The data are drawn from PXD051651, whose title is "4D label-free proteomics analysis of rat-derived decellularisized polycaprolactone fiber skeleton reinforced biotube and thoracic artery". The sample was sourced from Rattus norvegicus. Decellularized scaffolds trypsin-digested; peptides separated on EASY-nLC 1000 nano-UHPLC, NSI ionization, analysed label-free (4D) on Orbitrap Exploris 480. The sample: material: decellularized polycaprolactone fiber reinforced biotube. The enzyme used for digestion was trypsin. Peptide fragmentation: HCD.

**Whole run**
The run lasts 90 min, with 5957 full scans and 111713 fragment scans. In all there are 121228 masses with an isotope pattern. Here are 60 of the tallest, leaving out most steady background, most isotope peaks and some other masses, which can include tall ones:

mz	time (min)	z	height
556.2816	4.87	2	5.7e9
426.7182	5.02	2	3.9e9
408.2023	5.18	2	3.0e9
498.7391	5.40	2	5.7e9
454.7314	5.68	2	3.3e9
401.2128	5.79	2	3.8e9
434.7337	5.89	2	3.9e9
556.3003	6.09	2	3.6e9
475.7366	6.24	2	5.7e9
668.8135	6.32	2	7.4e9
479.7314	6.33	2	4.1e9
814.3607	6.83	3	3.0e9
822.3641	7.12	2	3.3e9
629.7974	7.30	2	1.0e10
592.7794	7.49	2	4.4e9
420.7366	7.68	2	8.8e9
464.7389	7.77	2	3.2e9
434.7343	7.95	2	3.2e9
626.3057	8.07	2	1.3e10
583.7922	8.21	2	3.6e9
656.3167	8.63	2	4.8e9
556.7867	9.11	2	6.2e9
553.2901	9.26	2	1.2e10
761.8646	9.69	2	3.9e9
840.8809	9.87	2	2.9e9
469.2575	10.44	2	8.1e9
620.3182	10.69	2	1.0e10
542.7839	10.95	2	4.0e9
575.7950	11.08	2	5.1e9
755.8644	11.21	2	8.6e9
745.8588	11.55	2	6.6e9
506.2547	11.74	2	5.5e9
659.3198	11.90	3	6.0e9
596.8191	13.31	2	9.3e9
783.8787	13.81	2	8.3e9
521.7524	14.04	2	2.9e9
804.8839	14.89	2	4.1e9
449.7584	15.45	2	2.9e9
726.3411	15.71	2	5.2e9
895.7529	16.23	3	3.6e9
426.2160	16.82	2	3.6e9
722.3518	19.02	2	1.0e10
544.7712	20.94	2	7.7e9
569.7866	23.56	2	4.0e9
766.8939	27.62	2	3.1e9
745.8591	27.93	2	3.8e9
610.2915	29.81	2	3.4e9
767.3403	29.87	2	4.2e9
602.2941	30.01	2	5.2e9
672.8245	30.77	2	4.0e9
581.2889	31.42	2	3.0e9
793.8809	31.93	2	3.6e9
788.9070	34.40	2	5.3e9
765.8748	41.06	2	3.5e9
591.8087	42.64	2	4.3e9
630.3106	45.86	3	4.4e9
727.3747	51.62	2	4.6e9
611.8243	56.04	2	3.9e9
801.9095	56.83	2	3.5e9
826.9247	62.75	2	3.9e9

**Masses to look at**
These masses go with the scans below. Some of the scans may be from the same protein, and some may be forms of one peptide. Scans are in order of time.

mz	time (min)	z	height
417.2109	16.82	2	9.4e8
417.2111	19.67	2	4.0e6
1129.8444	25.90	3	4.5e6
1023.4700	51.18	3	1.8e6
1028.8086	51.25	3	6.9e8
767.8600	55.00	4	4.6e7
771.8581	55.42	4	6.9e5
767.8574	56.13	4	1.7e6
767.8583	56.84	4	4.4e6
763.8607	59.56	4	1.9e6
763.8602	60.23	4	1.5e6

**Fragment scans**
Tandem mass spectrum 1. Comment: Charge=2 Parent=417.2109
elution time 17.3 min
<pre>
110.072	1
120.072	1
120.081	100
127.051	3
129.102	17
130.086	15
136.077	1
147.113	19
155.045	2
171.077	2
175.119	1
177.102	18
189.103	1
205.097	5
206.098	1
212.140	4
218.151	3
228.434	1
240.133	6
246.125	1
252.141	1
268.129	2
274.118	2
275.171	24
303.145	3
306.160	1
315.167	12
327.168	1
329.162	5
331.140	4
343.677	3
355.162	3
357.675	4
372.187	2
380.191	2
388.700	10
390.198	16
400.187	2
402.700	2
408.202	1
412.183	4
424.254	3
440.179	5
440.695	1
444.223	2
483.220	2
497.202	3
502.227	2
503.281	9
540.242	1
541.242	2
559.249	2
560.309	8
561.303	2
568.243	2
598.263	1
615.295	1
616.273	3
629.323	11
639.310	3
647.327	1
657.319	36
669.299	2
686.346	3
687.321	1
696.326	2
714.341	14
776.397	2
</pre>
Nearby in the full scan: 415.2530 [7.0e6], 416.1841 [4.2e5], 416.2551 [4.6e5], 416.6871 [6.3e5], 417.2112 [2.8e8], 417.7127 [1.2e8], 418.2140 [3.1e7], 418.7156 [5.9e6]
Peaks accounted for:
147.113: y1+ +K
218.151: y2+ +A
275.171: y3+ +G
390.198: y4+ +D
503.281: y5+ +L
252.141: y5++
560.309: y6+ +G
629.323: y7+ +S[Dehydrated]
315.167: y7++
776.397: y8+ +F
388.700: y8++
205.097: b2+ +GF
274.118: b3+ +S[Dehydrated]
331.140: b4+ +G
444.223: b5+ +L
559.249: b6+ +D
616.273: b7+ +G
129.102: y1-H2O+
130.086: y1-NH3+
372.187: y4-H2O+
306.160: y7-H2O++
380.191: y8-NH3++
541.242: b6-H2O+
598.263: b7-H2O+
669.299: b8-H2O+
177.102: a2+
246.125: a3+
303.145: a4+
408.202: p-H2O++
127.051: int(S[Dehydrated]G)
240.133: int(S[Dehydrated]GL)
355.162: int(S[Dehydrated]GLD)
120.081: Imm-F
Peptide matches: {"GFS[Dehydrated]GLDGAK": "good"}
Protein: Collagen alpha-1(I) chain (Col1a1, P02454)

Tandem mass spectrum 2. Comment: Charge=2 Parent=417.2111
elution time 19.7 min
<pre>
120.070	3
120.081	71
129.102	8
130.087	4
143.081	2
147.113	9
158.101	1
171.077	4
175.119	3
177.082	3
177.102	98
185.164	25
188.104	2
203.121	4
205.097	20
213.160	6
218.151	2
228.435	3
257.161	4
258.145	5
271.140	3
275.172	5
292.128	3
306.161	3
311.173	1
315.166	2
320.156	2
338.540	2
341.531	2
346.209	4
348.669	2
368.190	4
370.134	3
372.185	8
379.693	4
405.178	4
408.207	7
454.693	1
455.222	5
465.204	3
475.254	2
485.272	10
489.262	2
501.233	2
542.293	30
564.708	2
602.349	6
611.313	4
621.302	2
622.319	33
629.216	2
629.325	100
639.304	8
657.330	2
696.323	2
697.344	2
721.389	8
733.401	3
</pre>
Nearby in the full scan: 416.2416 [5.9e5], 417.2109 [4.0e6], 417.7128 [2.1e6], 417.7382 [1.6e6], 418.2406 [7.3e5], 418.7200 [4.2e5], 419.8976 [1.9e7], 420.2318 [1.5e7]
The same precursor as scan 1, but 2 min later. A modification may sit on another residue here, which would move the fragments between the two sites. Recurring here: that scan's b2+, y1+, y2+, y3+, y7+ and y7++.
Peaks accounted for:
147.113: y1+ +K
218.151: y2+ +A
275.172: y3+ +G
372.185: y4+ +D[Dehydrated]
485.272: y5+ +L
542.293: y6+ +G
629.325: y7+ +S
315.166: y7++
205.097: b2+ +GF
292.128: b3+ +S
129.102: y1-H2O+
130.087: y1-NH3+
257.161: y3-H2O+
258.145: y3-NH3+
611.313: y7-H2O+
306.161: y7-H2O++
379.693: y8-H2O++
177.102: a2+
408.207: p-H2O++
120.081: Imm-F
Peptide matches: {"GFSGLD[Dehydrated]GAK": "good"}
Protein: Collagen alpha-1(I) chain (Col1a1, P02454)

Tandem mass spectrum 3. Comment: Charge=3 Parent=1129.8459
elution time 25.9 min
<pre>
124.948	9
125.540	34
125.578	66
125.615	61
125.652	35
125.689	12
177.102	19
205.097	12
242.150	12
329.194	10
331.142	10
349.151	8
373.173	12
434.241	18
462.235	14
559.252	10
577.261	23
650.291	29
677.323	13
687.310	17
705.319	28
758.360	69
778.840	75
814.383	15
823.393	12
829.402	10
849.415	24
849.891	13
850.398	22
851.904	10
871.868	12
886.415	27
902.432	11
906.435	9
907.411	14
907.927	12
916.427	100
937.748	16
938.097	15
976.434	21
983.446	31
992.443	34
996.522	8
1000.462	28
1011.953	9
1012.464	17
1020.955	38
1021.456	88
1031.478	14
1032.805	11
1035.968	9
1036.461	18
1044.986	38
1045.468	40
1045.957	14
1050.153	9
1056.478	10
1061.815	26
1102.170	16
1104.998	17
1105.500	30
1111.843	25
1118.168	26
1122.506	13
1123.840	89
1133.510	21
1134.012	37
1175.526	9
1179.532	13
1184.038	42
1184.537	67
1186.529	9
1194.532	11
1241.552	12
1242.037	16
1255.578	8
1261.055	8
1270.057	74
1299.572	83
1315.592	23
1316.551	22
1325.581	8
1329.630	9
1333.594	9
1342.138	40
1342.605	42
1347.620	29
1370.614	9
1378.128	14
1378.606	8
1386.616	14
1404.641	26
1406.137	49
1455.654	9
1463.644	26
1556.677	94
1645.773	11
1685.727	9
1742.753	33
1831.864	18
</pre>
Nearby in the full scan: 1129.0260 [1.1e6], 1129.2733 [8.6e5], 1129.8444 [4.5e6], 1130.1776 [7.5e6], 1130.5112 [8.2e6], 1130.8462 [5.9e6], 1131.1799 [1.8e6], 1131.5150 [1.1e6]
Peaks accounted for: nothing assigned
Peptide matches: no peptide assigned

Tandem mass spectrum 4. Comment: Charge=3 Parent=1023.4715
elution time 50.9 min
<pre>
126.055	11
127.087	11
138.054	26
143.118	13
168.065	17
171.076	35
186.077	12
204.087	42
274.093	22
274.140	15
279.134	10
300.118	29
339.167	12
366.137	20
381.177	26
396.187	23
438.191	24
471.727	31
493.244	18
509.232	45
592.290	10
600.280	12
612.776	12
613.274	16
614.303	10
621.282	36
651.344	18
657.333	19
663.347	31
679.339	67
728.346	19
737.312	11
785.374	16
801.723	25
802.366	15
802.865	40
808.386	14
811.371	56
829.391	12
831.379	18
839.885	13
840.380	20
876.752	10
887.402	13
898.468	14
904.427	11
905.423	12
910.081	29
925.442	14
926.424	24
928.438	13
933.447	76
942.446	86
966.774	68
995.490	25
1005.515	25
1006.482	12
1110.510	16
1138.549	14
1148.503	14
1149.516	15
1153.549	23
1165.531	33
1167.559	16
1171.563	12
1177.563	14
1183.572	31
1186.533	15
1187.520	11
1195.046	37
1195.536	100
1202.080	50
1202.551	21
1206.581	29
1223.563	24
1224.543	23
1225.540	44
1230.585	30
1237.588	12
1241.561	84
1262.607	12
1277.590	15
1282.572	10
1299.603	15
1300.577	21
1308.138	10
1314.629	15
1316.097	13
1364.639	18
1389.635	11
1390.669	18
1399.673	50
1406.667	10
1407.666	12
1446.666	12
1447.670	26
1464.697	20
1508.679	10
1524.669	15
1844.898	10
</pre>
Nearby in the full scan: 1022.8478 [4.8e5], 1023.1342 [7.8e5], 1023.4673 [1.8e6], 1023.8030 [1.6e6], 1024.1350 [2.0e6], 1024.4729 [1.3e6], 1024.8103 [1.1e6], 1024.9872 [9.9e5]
Peaks accounted for:
614.303: y6+
829.391: y9+ +GAS
942.446: y10+ +P[Oxidation]
471.727: y10++
1241.561: y13+ +P[Oxidation]GE
621.282: y13++
1524.669: y16+ +PGE
811.371: y17++ +P
839.885: y18++ +G
1195.536: y25++
1316.097: y28++ +P[Oxidation]GA
1364.639: y29++ +P
966.774: y31+++ +P[Oxidation]G
679.339: b8+
1262.607: b14+
1390.669: b15+ +Q
1447.670: b16+ +G
1110.510: y12-H2O+
1223.563: y13-H2O+
1224.543: y13-NH3+
612.776: y13-NH3++
802.366: y17-H2O++
802.865: y17-NH3++
831.379: y18-NH3++
1186.533: y25-H2O++
143.118: a2+
651.344: a8+
300.118: int(GEP[Oxidation])
339.167: int(PP[Oxidation]GA)
381.177: int(P[Oxidation]GPP[Oxidation])
396.187: int(P[Oxidation]GAPG)
509.232: int(P[Oxidation]GPP[Oxidation]GA)
613.274: y13-NH3++ isotope
840.380: y18++ isotope
Peptide matches: {"GLP[Oxidation]GPP[Oxidation]GAPGPQGFQGPPGEP[Oxidation]GEP[Oxidation]GASGPMGPR": "tentative"}
Protein: Collagen alpha-1(I) chain (Col1a1, P02454), if the peptide is right

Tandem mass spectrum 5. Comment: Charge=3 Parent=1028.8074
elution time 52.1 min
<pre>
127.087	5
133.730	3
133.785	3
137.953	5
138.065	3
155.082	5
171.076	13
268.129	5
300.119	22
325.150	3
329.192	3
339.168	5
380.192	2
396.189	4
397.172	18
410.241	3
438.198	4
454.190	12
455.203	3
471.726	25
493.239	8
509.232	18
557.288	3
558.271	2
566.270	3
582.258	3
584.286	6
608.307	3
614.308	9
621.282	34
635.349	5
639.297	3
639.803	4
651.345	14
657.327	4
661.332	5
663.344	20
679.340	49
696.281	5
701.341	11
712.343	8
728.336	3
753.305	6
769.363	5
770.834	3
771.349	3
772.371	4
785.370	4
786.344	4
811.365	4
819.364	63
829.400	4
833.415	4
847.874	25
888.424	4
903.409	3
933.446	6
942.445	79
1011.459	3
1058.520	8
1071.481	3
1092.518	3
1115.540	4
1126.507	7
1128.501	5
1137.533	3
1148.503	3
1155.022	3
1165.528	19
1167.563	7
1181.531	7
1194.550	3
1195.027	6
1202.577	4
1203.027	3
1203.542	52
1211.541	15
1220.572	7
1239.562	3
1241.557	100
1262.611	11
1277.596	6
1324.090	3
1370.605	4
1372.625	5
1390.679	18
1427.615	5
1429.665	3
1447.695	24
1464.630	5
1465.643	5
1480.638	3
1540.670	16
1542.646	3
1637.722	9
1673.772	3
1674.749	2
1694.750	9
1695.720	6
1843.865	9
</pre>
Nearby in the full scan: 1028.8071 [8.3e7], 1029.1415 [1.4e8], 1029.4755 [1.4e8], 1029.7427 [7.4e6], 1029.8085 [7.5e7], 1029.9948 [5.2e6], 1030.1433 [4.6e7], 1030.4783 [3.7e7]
Peaks accounted for:
329.192: y3+ +GPR
557.288: y5+ +PM
614.308: y6+ +G
701.341: y7+ +S
772.371: y8+ +A
829.400: y9+ +G
942.445: y10+ +P[Oxidation]
471.726: y10++
1071.481: y11+ +E
1128.501: y12+ +G
1241.557: y13+ +P[Oxidation]
621.282: y13++
1370.605: y14+ +E
1427.615: y15+ +G
1540.670: y16+ +P[Oxidation]
770.834: y16++
1637.722: y17+ +P
819.364: y17++
1694.750: y18+ +G
847.874: y18++
1126.507: y23++
1155.022: y24++ +G
1203.542: y25++ +P
1324.090: y28++ +P[Oxidation]GA
1372.625: y29++ +P
608.307: b7+
679.340: b8+ +A
833.415: b10+ +PG
1058.520: b12+ +PQ
1115.540: b13+ +G
1262.611: b14+ +F
1390.679: b15+ +Q
1447.695: b16+ +G
1843.865: b20+
1194.550: y25-H2O++
1195.027: y25-NH3++
661.332: b8-H2O+
1429.665: b16-H2O+
651.345: a8+
127.087: int(GP-CO)
155.082: int(GP)
171.076: int(P[Oxidation]G)
268.129: int(P[Oxidation]GP)
300.119: int(P[Oxidation]GE)
325.150: int(GPP[Oxidation]G)
339.168: int(PP[Oxidation]GA)
380.192: int(PGPQ)
396.189: int(QGPP[Oxidation])
397.172: int(PP[Oxidation]GE)
438.198: int(P[Oxidation]GPP[Oxidation]G)
493.239: int(PP[Oxidation]GAPG)
509.232: int(P[Oxidation]GPP[Oxidation]GA)
558.271: int(PQGFQ)
584.286: int(PGPQGF)
Peptide matches: {"GLP[Oxidation]GPP[Oxidation]GAPGPQGFQGPP[Oxidation]GEP[Oxidation]GEP[Oxidation]GASGPMGPR": "fair"}
Protein: Collagen alpha-1(I) chain (Col1a1, P02454), if the peptide is right

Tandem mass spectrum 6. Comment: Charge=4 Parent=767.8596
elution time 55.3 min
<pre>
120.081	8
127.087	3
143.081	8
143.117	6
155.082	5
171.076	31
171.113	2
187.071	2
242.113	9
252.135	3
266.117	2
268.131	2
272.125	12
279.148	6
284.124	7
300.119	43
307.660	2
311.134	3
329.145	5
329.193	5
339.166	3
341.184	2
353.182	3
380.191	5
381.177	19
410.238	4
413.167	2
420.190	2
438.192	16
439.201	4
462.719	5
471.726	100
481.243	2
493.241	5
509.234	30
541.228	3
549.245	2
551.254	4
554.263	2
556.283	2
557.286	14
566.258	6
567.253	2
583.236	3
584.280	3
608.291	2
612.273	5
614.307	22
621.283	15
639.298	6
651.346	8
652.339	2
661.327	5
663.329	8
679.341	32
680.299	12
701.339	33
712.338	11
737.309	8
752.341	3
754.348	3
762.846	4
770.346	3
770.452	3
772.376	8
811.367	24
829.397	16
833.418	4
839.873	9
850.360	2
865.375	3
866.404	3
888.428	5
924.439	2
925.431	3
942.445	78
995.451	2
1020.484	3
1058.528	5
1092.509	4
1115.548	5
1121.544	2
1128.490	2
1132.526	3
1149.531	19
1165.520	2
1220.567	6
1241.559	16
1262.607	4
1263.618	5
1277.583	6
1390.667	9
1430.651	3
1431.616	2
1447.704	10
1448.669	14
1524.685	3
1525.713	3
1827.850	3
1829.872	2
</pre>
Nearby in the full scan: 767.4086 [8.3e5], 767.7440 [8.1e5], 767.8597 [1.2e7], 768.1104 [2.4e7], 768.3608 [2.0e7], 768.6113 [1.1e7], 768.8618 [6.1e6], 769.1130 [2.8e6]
Peaks accounted for:
329.193: y3+ +GPR
557.286: y5+ +PM
279.148: y5++
614.307: y6+ +G
307.660: y6++
701.339: y7+ +S
772.376: y8+ +A
829.397: y9+ +G
942.445: y10+ +P[Oxidation]
471.726: y10++
1241.559: y13+ +P[Oxidation]GE
621.283: y13++
1524.685: y16+ +PGE
762.846: y16++
811.367: y17++ +P
839.873: y18++ +G
171.113: b2+ +GL
341.184: b4+ +P[Oxidation]G
679.341: b8+
833.418: b10+ +PG
1058.528: b12+ +PQ
1115.548: b13+ +G
1262.607: b14+ +F
1390.667: b15+ +Q
1447.704: b16+ +G
1827.850: b20+
924.439: y10-H2O+
925.431: y10-NH3+
462.719: y10-H2O++
612.273: y13-H2O++
661.327: b8-H2O+
1430.651: b16-NH3+
143.117: a2+
651.346: a8+
127.087: int(GP-CO)
143.081: int(P[Oxidation]G-CO)
155.082: int(GP)
171.076: int(P[Oxidation]G)
187.071: int(GE)
242.113: int(P[Oxidation]GA)
252.135: int(PGP)
268.131: int(P[Oxidation]GP)
284.124: int(PGE)
300.119: int(GEP[Oxidation])
329.145: int(P[Oxidation]GAS)
339.166: int(PP[Oxidation]GA)
380.191: int(PGPQ)
381.177: int(P[Oxidation]GPP[Oxidation])
413.167: int(P[Oxidation]GEP[Oxidation])
493.241: int(PP[Oxidation]GAPG)
509.234: int(P[Oxidation]GPP[Oxidation]GA)
541.228: int(P[Oxidation]GEP[Oxidation]GA)
583.236: int(PGEP[Oxidation]GE)
584.280: int(PGPQGF)
120.081: Imm-F
1263.618: b14+ isotope
Peptide matches: {"GLP[Oxidation]GPP[Oxidation]GAPGPQGFQGPPGEP[Oxidation]GEP[Oxidation]GASGPMGPR": "fair"}
Protein: Collagen alpha-1(I) chain (Col1a1, P02454), if the peptide is right

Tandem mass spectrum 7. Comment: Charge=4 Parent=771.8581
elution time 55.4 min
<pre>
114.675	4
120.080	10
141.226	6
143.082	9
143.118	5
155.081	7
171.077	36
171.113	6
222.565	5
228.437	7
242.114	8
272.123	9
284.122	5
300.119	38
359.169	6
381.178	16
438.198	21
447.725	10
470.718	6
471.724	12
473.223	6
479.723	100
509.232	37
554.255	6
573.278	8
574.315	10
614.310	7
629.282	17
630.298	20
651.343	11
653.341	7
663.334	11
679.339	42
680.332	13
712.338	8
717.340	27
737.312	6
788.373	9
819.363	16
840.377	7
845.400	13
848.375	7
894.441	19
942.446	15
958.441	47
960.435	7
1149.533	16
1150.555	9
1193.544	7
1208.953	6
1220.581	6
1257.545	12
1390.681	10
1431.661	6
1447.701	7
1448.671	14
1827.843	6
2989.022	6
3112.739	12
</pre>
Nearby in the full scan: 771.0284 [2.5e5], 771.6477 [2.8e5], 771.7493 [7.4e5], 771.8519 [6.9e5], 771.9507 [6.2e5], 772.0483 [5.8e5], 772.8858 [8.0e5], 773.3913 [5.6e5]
Peaks accounted for:
573.278: y5+
630.298: y6+ +G
717.340: y7+ +S
359.169: y7++
788.373: y8+ +A
845.400: y9+ +G
958.441: y10+ +P[Oxidation]
479.723: y10++
1257.545: y13+ +P[Oxidation]GE
629.282: y13++
819.363: y17++
171.113: b2+ +GL
679.339: b8+
1390.681: b15+
1447.701: b16+ +G
1827.843: b20+
894.441: y10-CH4SO+
447.725: y10-CH4SO++
470.718: y10-H2O++
1448.671: y31-H2O++
143.118: a2+
651.343: a8+
143.082: int(P[Oxidation]G-CO)
155.081: int(GP)
171.077: int(P[Oxidation]G)
242.114: int(P[Oxidation]GA)
284.122: int(PGE)
300.119: int(GEP[Oxidation])
381.178: int(P[Oxidation]GPP[Oxidation])
438.198: int(P[Oxidation]GPP[Oxidation]G)
509.232: int(P[Oxidation]GPP[Oxidation]GA)
120.080: Imm-F
Peptide matches: {"GLP[Oxidation]GPP[Oxidation]GAPGPQGFQGPPGEP[Oxidation]GEP[Oxidation]GASGPM[Oxidation]GPR": "speculative"}
Protein: Collagen alpha-1(I) chain (Col1a1, P02454), if the peptide is right

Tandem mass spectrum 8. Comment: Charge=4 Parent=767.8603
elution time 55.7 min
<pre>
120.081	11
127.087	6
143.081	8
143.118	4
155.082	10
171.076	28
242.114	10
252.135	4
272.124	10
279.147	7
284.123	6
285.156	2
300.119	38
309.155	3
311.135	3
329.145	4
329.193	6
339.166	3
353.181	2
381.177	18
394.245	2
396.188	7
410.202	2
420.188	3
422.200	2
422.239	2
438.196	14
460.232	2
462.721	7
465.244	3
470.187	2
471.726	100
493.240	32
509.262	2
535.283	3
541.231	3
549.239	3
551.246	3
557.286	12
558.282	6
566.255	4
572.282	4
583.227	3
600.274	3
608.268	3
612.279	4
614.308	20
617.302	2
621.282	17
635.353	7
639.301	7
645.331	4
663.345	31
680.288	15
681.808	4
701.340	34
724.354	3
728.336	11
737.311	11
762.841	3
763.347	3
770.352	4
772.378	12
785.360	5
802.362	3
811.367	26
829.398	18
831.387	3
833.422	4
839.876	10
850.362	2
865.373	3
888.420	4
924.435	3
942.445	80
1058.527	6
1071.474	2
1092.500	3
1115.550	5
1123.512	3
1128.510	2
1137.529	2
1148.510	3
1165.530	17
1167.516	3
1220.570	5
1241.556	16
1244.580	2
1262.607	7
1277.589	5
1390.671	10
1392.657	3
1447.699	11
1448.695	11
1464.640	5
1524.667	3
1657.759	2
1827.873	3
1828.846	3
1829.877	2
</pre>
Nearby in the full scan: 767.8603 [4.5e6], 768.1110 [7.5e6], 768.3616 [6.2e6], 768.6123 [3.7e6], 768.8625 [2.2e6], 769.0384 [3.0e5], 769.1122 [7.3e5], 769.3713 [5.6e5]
Peaks accounted for:
329.193: y3+ +GPR
460.232: y4+ +M
557.286: y5+ +P
279.147: y5++
614.308: y6+ +G
701.340: y7+ +S
772.378: y8+ +A
829.398: y9+ +G
942.445: y10+ +P[Oxidation]
471.726: y10++
1128.510: y12+ +GE
1241.556: y13+ +P[Oxidation]
621.282: y13++
1524.667: y16+ +PGE
762.841: y16++
811.367: y17++ +P
839.876: y18++ +G
422.239: b5+
535.283: b6+ +P[Oxidation]
663.345: b8+ +GA
833.422: b10+ +P[Oxidation]G
1058.527: b12+ +PQ
1115.550: b13+ +G
1262.607: b14+ +F
1390.671: b15+ +Q
1447.699: b16+ +G
1827.873: b20+
924.435: y10-H2O+
462.721: y10-H2O++
612.279: y13-H2O++
802.362: y17-H2O++
645.331: b8-H2O+
143.118: a2+
394.245: a5+
635.353: a8+
127.087: int(PG-CO)
143.081: int(P[Oxidation]G-CO)
155.082: int(PG)
171.076: int(P[Oxidation]G)
242.114: int(P[Oxidation]GA)
252.135: int(PGP)
284.123: int(PGE)
300.119: int(GEP[Oxidation])
309.155: int(GPPG)
329.145: int(P[Oxidation]GAS)
339.166: int(PP[Oxidation]GA)
381.177: int(PPGE)
396.188: int(P[Oxidation]GPQ)
422.200: int(PGPP[Oxidation]G)
470.187: int(P[Oxidation]GEP[Oxidation]G)
493.240: int(PGPP[Oxidation]GA)
551.246: int(PPGEP[Oxidation]G)
600.274: int(P[Oxidation]GPQGF)
120.081: Imm-F
763.347: y16++ isotope
1448.695: b16+ isotope
Peptide matches: {"GLPGPP[Oxidation]GAP[Oxidation]GPQGFQGPPGEP[Oxidation]GEP[Oxidation]GASGPMGPR": "fair", "GLP[Oxidation]GPPGAP[Oxidation]GPQGFQGPPGEP[Oxidation]GEP[Oxidation]GASGPMGPR": "speculative"}
Protein: Collagen alpha-1(I) chain (Col1a1, P02454), if the peptide is right

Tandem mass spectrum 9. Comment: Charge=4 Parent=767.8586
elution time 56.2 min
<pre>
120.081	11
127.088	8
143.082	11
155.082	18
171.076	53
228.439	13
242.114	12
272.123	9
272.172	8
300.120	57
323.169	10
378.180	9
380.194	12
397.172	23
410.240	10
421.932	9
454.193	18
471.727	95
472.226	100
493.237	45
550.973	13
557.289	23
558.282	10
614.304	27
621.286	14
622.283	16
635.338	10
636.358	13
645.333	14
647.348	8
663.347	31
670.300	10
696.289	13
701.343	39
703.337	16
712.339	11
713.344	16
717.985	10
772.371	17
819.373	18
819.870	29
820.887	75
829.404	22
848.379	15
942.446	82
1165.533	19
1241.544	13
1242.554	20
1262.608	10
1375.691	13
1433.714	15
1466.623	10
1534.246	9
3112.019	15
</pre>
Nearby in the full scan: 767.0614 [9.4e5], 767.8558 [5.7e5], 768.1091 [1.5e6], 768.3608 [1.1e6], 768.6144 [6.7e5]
Peaks accounted for:
272.172: y2+ +PR
557.289: y5+ +PMG
614.304: y6+ +G
701.343: y7+ +S
772.371: y8+ +A
829.404: y9+ +G
942.446: y10+ +P[Oxidation]
471.727: y10++
1241.544: y13+ +P[Oxidation]GE
621.286: y13++
663.347: b8+
1262.608: b14+
378.180: y8-NH3++
323.169: b4-H2O+
645.333: b8-H2O+
242.114: int(GAP[Oxidation])
300.120: int(GEP[Oxidation])
380.194: int(QGPP)
397.172: int(PGEP[Oxidation])
454.193: int(PGEP[Oxidation]G)
493.237: int(P[Oxidation]GPPGA)
120.081: Imm-F
472.226: y10++ isotope
Peptide matches: {"GLP[Oxidation]GPPGAP[Oxidation]GPQGFQGPPGEP[Oxidation]GEP[Oxidation]GASGPMGPR": "speculative", "GLP[Oxidation]GPPGAPGPQGFQGPP[Oxidation]GEP[Oxidation]GEP[Oxidation]GASGPMGPR": "speculative"}
Protein: Collagen alpha-1(I) chain (Col1a1, P02454), if the peptide is right

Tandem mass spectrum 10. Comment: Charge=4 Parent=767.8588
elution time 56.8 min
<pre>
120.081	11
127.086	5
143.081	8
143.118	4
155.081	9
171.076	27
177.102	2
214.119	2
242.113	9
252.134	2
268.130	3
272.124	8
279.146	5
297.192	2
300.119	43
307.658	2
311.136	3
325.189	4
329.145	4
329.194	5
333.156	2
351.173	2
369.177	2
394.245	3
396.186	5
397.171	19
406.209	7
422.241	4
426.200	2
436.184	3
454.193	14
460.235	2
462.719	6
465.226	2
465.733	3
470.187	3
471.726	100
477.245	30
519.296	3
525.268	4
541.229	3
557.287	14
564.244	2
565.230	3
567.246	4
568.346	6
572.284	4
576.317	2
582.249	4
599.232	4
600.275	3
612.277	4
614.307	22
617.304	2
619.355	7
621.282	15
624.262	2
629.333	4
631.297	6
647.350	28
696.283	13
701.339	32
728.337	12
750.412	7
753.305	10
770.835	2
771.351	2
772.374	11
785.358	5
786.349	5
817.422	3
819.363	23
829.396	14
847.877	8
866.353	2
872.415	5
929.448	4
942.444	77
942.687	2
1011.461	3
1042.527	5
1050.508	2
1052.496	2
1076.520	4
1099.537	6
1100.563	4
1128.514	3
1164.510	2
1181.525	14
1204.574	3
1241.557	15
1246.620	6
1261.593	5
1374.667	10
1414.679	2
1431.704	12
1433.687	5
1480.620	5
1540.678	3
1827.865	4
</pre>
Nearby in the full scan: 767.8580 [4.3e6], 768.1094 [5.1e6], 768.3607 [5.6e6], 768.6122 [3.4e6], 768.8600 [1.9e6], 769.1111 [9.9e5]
Peaks accounted for:
329.194: y3+ +GPR
460.235: y4+ +M
557.287: y5+ +P
279.146: y5++
614.307: y6+ +G
307.658: y6++
701.339: y7+ +S
351.173: y7++
772.374: y8+ +A
829.396: y9+ +G
942.444: y10+ +P[Oxidation]
471.726: y10++
1128.514: y12+ +GE
1241.557: y13+ +P[Oxidation]
621.282: y13++
1540.678: y16+ +P[Oxidation]GE
770.835: y16++
819.363: y17++ +P
847.877: y18++ +G
325.189: b4+
422.241: b5+ +P
519.296: b6+ +P
576.317: b7+ +G
647.350: b8+ +A
817.422: b10+ +P[Oxidation]G
1042.527: b12+ +PQ
1099.537: b13+ +G
1246.620: b14+ +F
1374.667: b15+ +Q
1431.704: b16+ +G
1827.865: b20+
462.719: y10-H2O++
612.277: y13-H2O++
629.333: b8-H2O+
1414.679: b16-NH3+
143.118: a2+
297.192: a4+
394.245: a5+
619.355: a8+
127.086: int(PG-CO)
143.081: int(P[Oxidation]G-CO)
155.081: int(PG)
171.076: int(P[Oxidation]G)
242.113: int(GAP[Oxidation])
252.134: int(PGP)
268.130: int(P[Oxidation]GP)
300.119: int(P[Oxidation]GE)
329.145: int(P[Oxidation]GAS)
333.156: int(QGF)
396.186: int(P[Oxidation]GPQ)
397.171: int(PP[Oxidation]GE)
406.209: int(PGPPG)
470.187: int(P[Oxidation]GEP[Oxidation]G)
477.245: int(PGPPGA)
541.229: int(P[Oxidation]GEP[Oxidation]GA)
599.232: int(P[Oxidation]GEP[Oxidation]GE)
600.275: int(P[Oxidation]GPQGF)
120.081: Imm-F
Peptide matches: {"GLPGPPGAP[Oxidation]GPQGFQGPP[Oxidation]GEP[Oxidation]GEP[Oxidation]GASGPMGPR": "fair"}
Protein: Collagen alpha-1(I) chain (Col1a1, P02454), if the peptide is right

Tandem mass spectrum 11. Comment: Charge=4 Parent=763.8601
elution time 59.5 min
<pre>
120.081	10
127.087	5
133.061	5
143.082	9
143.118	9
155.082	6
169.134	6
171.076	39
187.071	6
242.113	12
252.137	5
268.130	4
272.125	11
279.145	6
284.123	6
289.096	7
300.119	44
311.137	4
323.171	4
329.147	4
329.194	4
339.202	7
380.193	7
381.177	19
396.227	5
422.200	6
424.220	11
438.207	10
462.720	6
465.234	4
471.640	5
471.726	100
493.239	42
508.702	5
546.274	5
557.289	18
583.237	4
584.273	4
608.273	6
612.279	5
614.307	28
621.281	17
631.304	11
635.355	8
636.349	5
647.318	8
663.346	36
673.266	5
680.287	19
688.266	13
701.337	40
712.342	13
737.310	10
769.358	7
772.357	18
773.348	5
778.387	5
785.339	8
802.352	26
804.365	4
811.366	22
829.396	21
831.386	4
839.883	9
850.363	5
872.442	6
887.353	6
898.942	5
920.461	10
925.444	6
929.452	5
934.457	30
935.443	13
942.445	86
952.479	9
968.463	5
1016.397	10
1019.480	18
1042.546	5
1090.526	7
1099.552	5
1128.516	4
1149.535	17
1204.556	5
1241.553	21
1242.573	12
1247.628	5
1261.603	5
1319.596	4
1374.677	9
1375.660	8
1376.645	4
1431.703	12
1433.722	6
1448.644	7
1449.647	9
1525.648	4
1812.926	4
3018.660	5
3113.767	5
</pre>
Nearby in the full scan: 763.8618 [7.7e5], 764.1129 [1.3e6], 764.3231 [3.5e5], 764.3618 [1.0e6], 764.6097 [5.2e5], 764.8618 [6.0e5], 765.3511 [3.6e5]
Peaks accounted for:
329.194: y3+ +GPR
557.289: y5+ +PM
279.145: y5++
614.307: y6+ +G
701.337: y7+ +S
829.396: y9+ +GA
942.445: y10+ +P[Oxidation]
471.726: y10++
1128.516: y12+ +GE
1241.553: y13+ +P[Oxidation]
621.281: y13++
811.366: y17++
839.883: y18++ +G
663.346: b8+
1099.552: b13+
1374.677: b15+ +FQ
1431.703: b16+ +G
462.720: y10-H2O++
612.279: y13-H2O++
802.352: y17-H2O++
323.171: b4-H2O+
143.118: a2+
635.355: a8+
127.087: int(GP-CO)
143.082: int(P[Oxidation]G-CO)
155.082: int(GP)
171.076: int(P[Oxidation]G)
187.071: int(GE)
242.113: int(P[Oxidation]GA)
268.130: int(P[Oxidation]GP)
284.123: int(PGE)
300.119: int(GEP[Oxidation])
329.147: int(P[Oxidation]GAS)
380.193: int(PGPQ)
381.177: int(PPGE)
422.200: int(P[Oxidation]GPPG)
493.239: int(P[Oxidation]GPPGA)
583.237: int(PGEP[Oxidation]GE)
120.081: Imm-F
Peptide matches: {"GLP[Oxidation]GPPGAPGPQGFQGPPGEP[Oxidation]GEP[Oxidation]GASGPMGPR": "speculative", "GLPGPP[Oxidation]GAPGPQGFQGPPGEP[Oxidation]GEP[Oxidation]GASGPMGPR": "speculative"}
Protein: Collagen alpha-1(I) chain (Col1a1, P02454), if the peptide is right

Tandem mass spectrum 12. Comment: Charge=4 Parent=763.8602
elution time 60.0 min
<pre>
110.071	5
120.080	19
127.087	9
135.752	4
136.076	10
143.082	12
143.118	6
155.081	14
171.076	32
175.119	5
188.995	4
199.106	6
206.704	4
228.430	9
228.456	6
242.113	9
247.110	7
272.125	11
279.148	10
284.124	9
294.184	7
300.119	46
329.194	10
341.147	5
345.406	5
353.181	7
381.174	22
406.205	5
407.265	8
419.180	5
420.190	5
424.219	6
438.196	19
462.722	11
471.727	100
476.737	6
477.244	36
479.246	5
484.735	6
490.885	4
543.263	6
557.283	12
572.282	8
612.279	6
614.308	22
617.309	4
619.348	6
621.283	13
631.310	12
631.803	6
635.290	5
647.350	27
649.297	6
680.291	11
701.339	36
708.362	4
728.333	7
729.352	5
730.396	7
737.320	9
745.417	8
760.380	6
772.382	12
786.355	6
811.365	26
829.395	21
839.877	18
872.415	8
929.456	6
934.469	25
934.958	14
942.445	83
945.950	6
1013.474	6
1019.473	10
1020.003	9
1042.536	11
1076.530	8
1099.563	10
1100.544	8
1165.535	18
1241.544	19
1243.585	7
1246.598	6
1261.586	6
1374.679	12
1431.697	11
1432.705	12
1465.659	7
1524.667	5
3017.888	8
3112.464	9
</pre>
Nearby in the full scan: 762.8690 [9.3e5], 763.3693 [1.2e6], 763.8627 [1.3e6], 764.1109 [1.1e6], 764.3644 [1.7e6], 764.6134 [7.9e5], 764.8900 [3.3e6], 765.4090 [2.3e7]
Peaks accounted for:
175.119: y1+ +R
329.194: y3+ +GP
557.283: y5+ +PM
279.148: y5++
614.308: y6+ +G
701.339: y7+ +S
772.382: y8+ +A
829.395: y9+ +G
942.445: y10+ +P[Oxidation]
471.727: y10++
1241.544: y13+ +P[Oxidation]GE
621.283: y13++
1524.667: y16+ +PGE
811.365: y17++ +P
839.877: y18++ +G
647.350: b8+
1042.536: b12+
1099.563: b13+ +G
1374.679: b15+ +FQ
1431.697: b16+ +G
462.722: y10-H2O++
612.279: y13-H2O++
143.118: a2+
127.087: int(PG-CO)
143.082: int(P[Oxidation]G-CO)
155.081: int(PG)
171.076: int(P[Oxidation]G)
242.113: int(GAP[Oxidation])
284.124: int(PGE)
300.119: int(GEP[Oxidation])
381.174: int(PPGE)
406.205: int(PGPPG)
477.244: int(PGPPGA)
120.080: Imm-F
1432.705: b16+ isotope
Peptide matches: {"GLPGPPGAP[Oxidation]GPQGFQGPPGEP[Oxidation]GEP[Oxidation]GASGPMGPR": "fair"}
Protein: Collagen alpha-1(I) chain (Col1a1, P02454), if the peptide is right

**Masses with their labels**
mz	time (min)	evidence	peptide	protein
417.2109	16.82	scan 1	GFS[Dehydrated]GLDGAK	Col1a1
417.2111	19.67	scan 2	GFSGLD[Dehydrated]GAK	Col1a1
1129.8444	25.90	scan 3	no label	-
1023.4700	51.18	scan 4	GLP[Oxidation]GPP[Oxidation]GAPGPQGFQGPPGEP[Oxidation]GEP[Oxidation]GASGPMGPR (only a guess)	Col1a1, if the peptide is right
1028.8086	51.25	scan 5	GLP[Oxidation]GPP[Oxidation]GAPGPQGFQGPP[Oxidation]GEP[Oxidation]GEP[Oxidation]GASGPMGPR (uncertain)	Col1a1, if the peptide is right
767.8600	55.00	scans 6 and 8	GLP[Oxidation]GPP[Oxidation]GAPGPQGFQGPPGEP[Oxidation]GEP[Oxidation]GASGPMGPR (uncertain)	Col1a1, if the peptide is right
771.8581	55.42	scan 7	GLP[Oxidation]GPP[Oxidation]GAPGPQGFQGPPGEP[Oxidation]GEP[Oxidation]GASGPM[Oxidation]GPR (only a guess)	Col1a1, if the peptide is right
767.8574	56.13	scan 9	GLP[Oxidation]GPPGAP[Oxidation]GPQGFQGPPGEP[Oxidation]GEP[Oxidation]GASGPMGPR (only a guess)	Col1a1, if the peptide is right
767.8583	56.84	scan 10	GLPGPPGAP[Oxidation]GPQGFQGPP[Oxidation]GEP[Oxidation]GEP[Oxidation]GASGPMGPR (uncertain)	Col1a1, if the peptide is right
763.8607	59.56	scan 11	GLP[Oxidation]GPPGAPGPQGFQGPPGEP[Oxidation]GEP[Oxidation]GASGPMGPR (only a guess)	Col1a1, if the peptide is right
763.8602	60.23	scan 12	GLPGPPGAP[Oxidation]GPQGFQGPPGEP[Oxidation]GEP[Oxidation]GASGPMGPR (uncertain)	Col1a1, if the peptide is right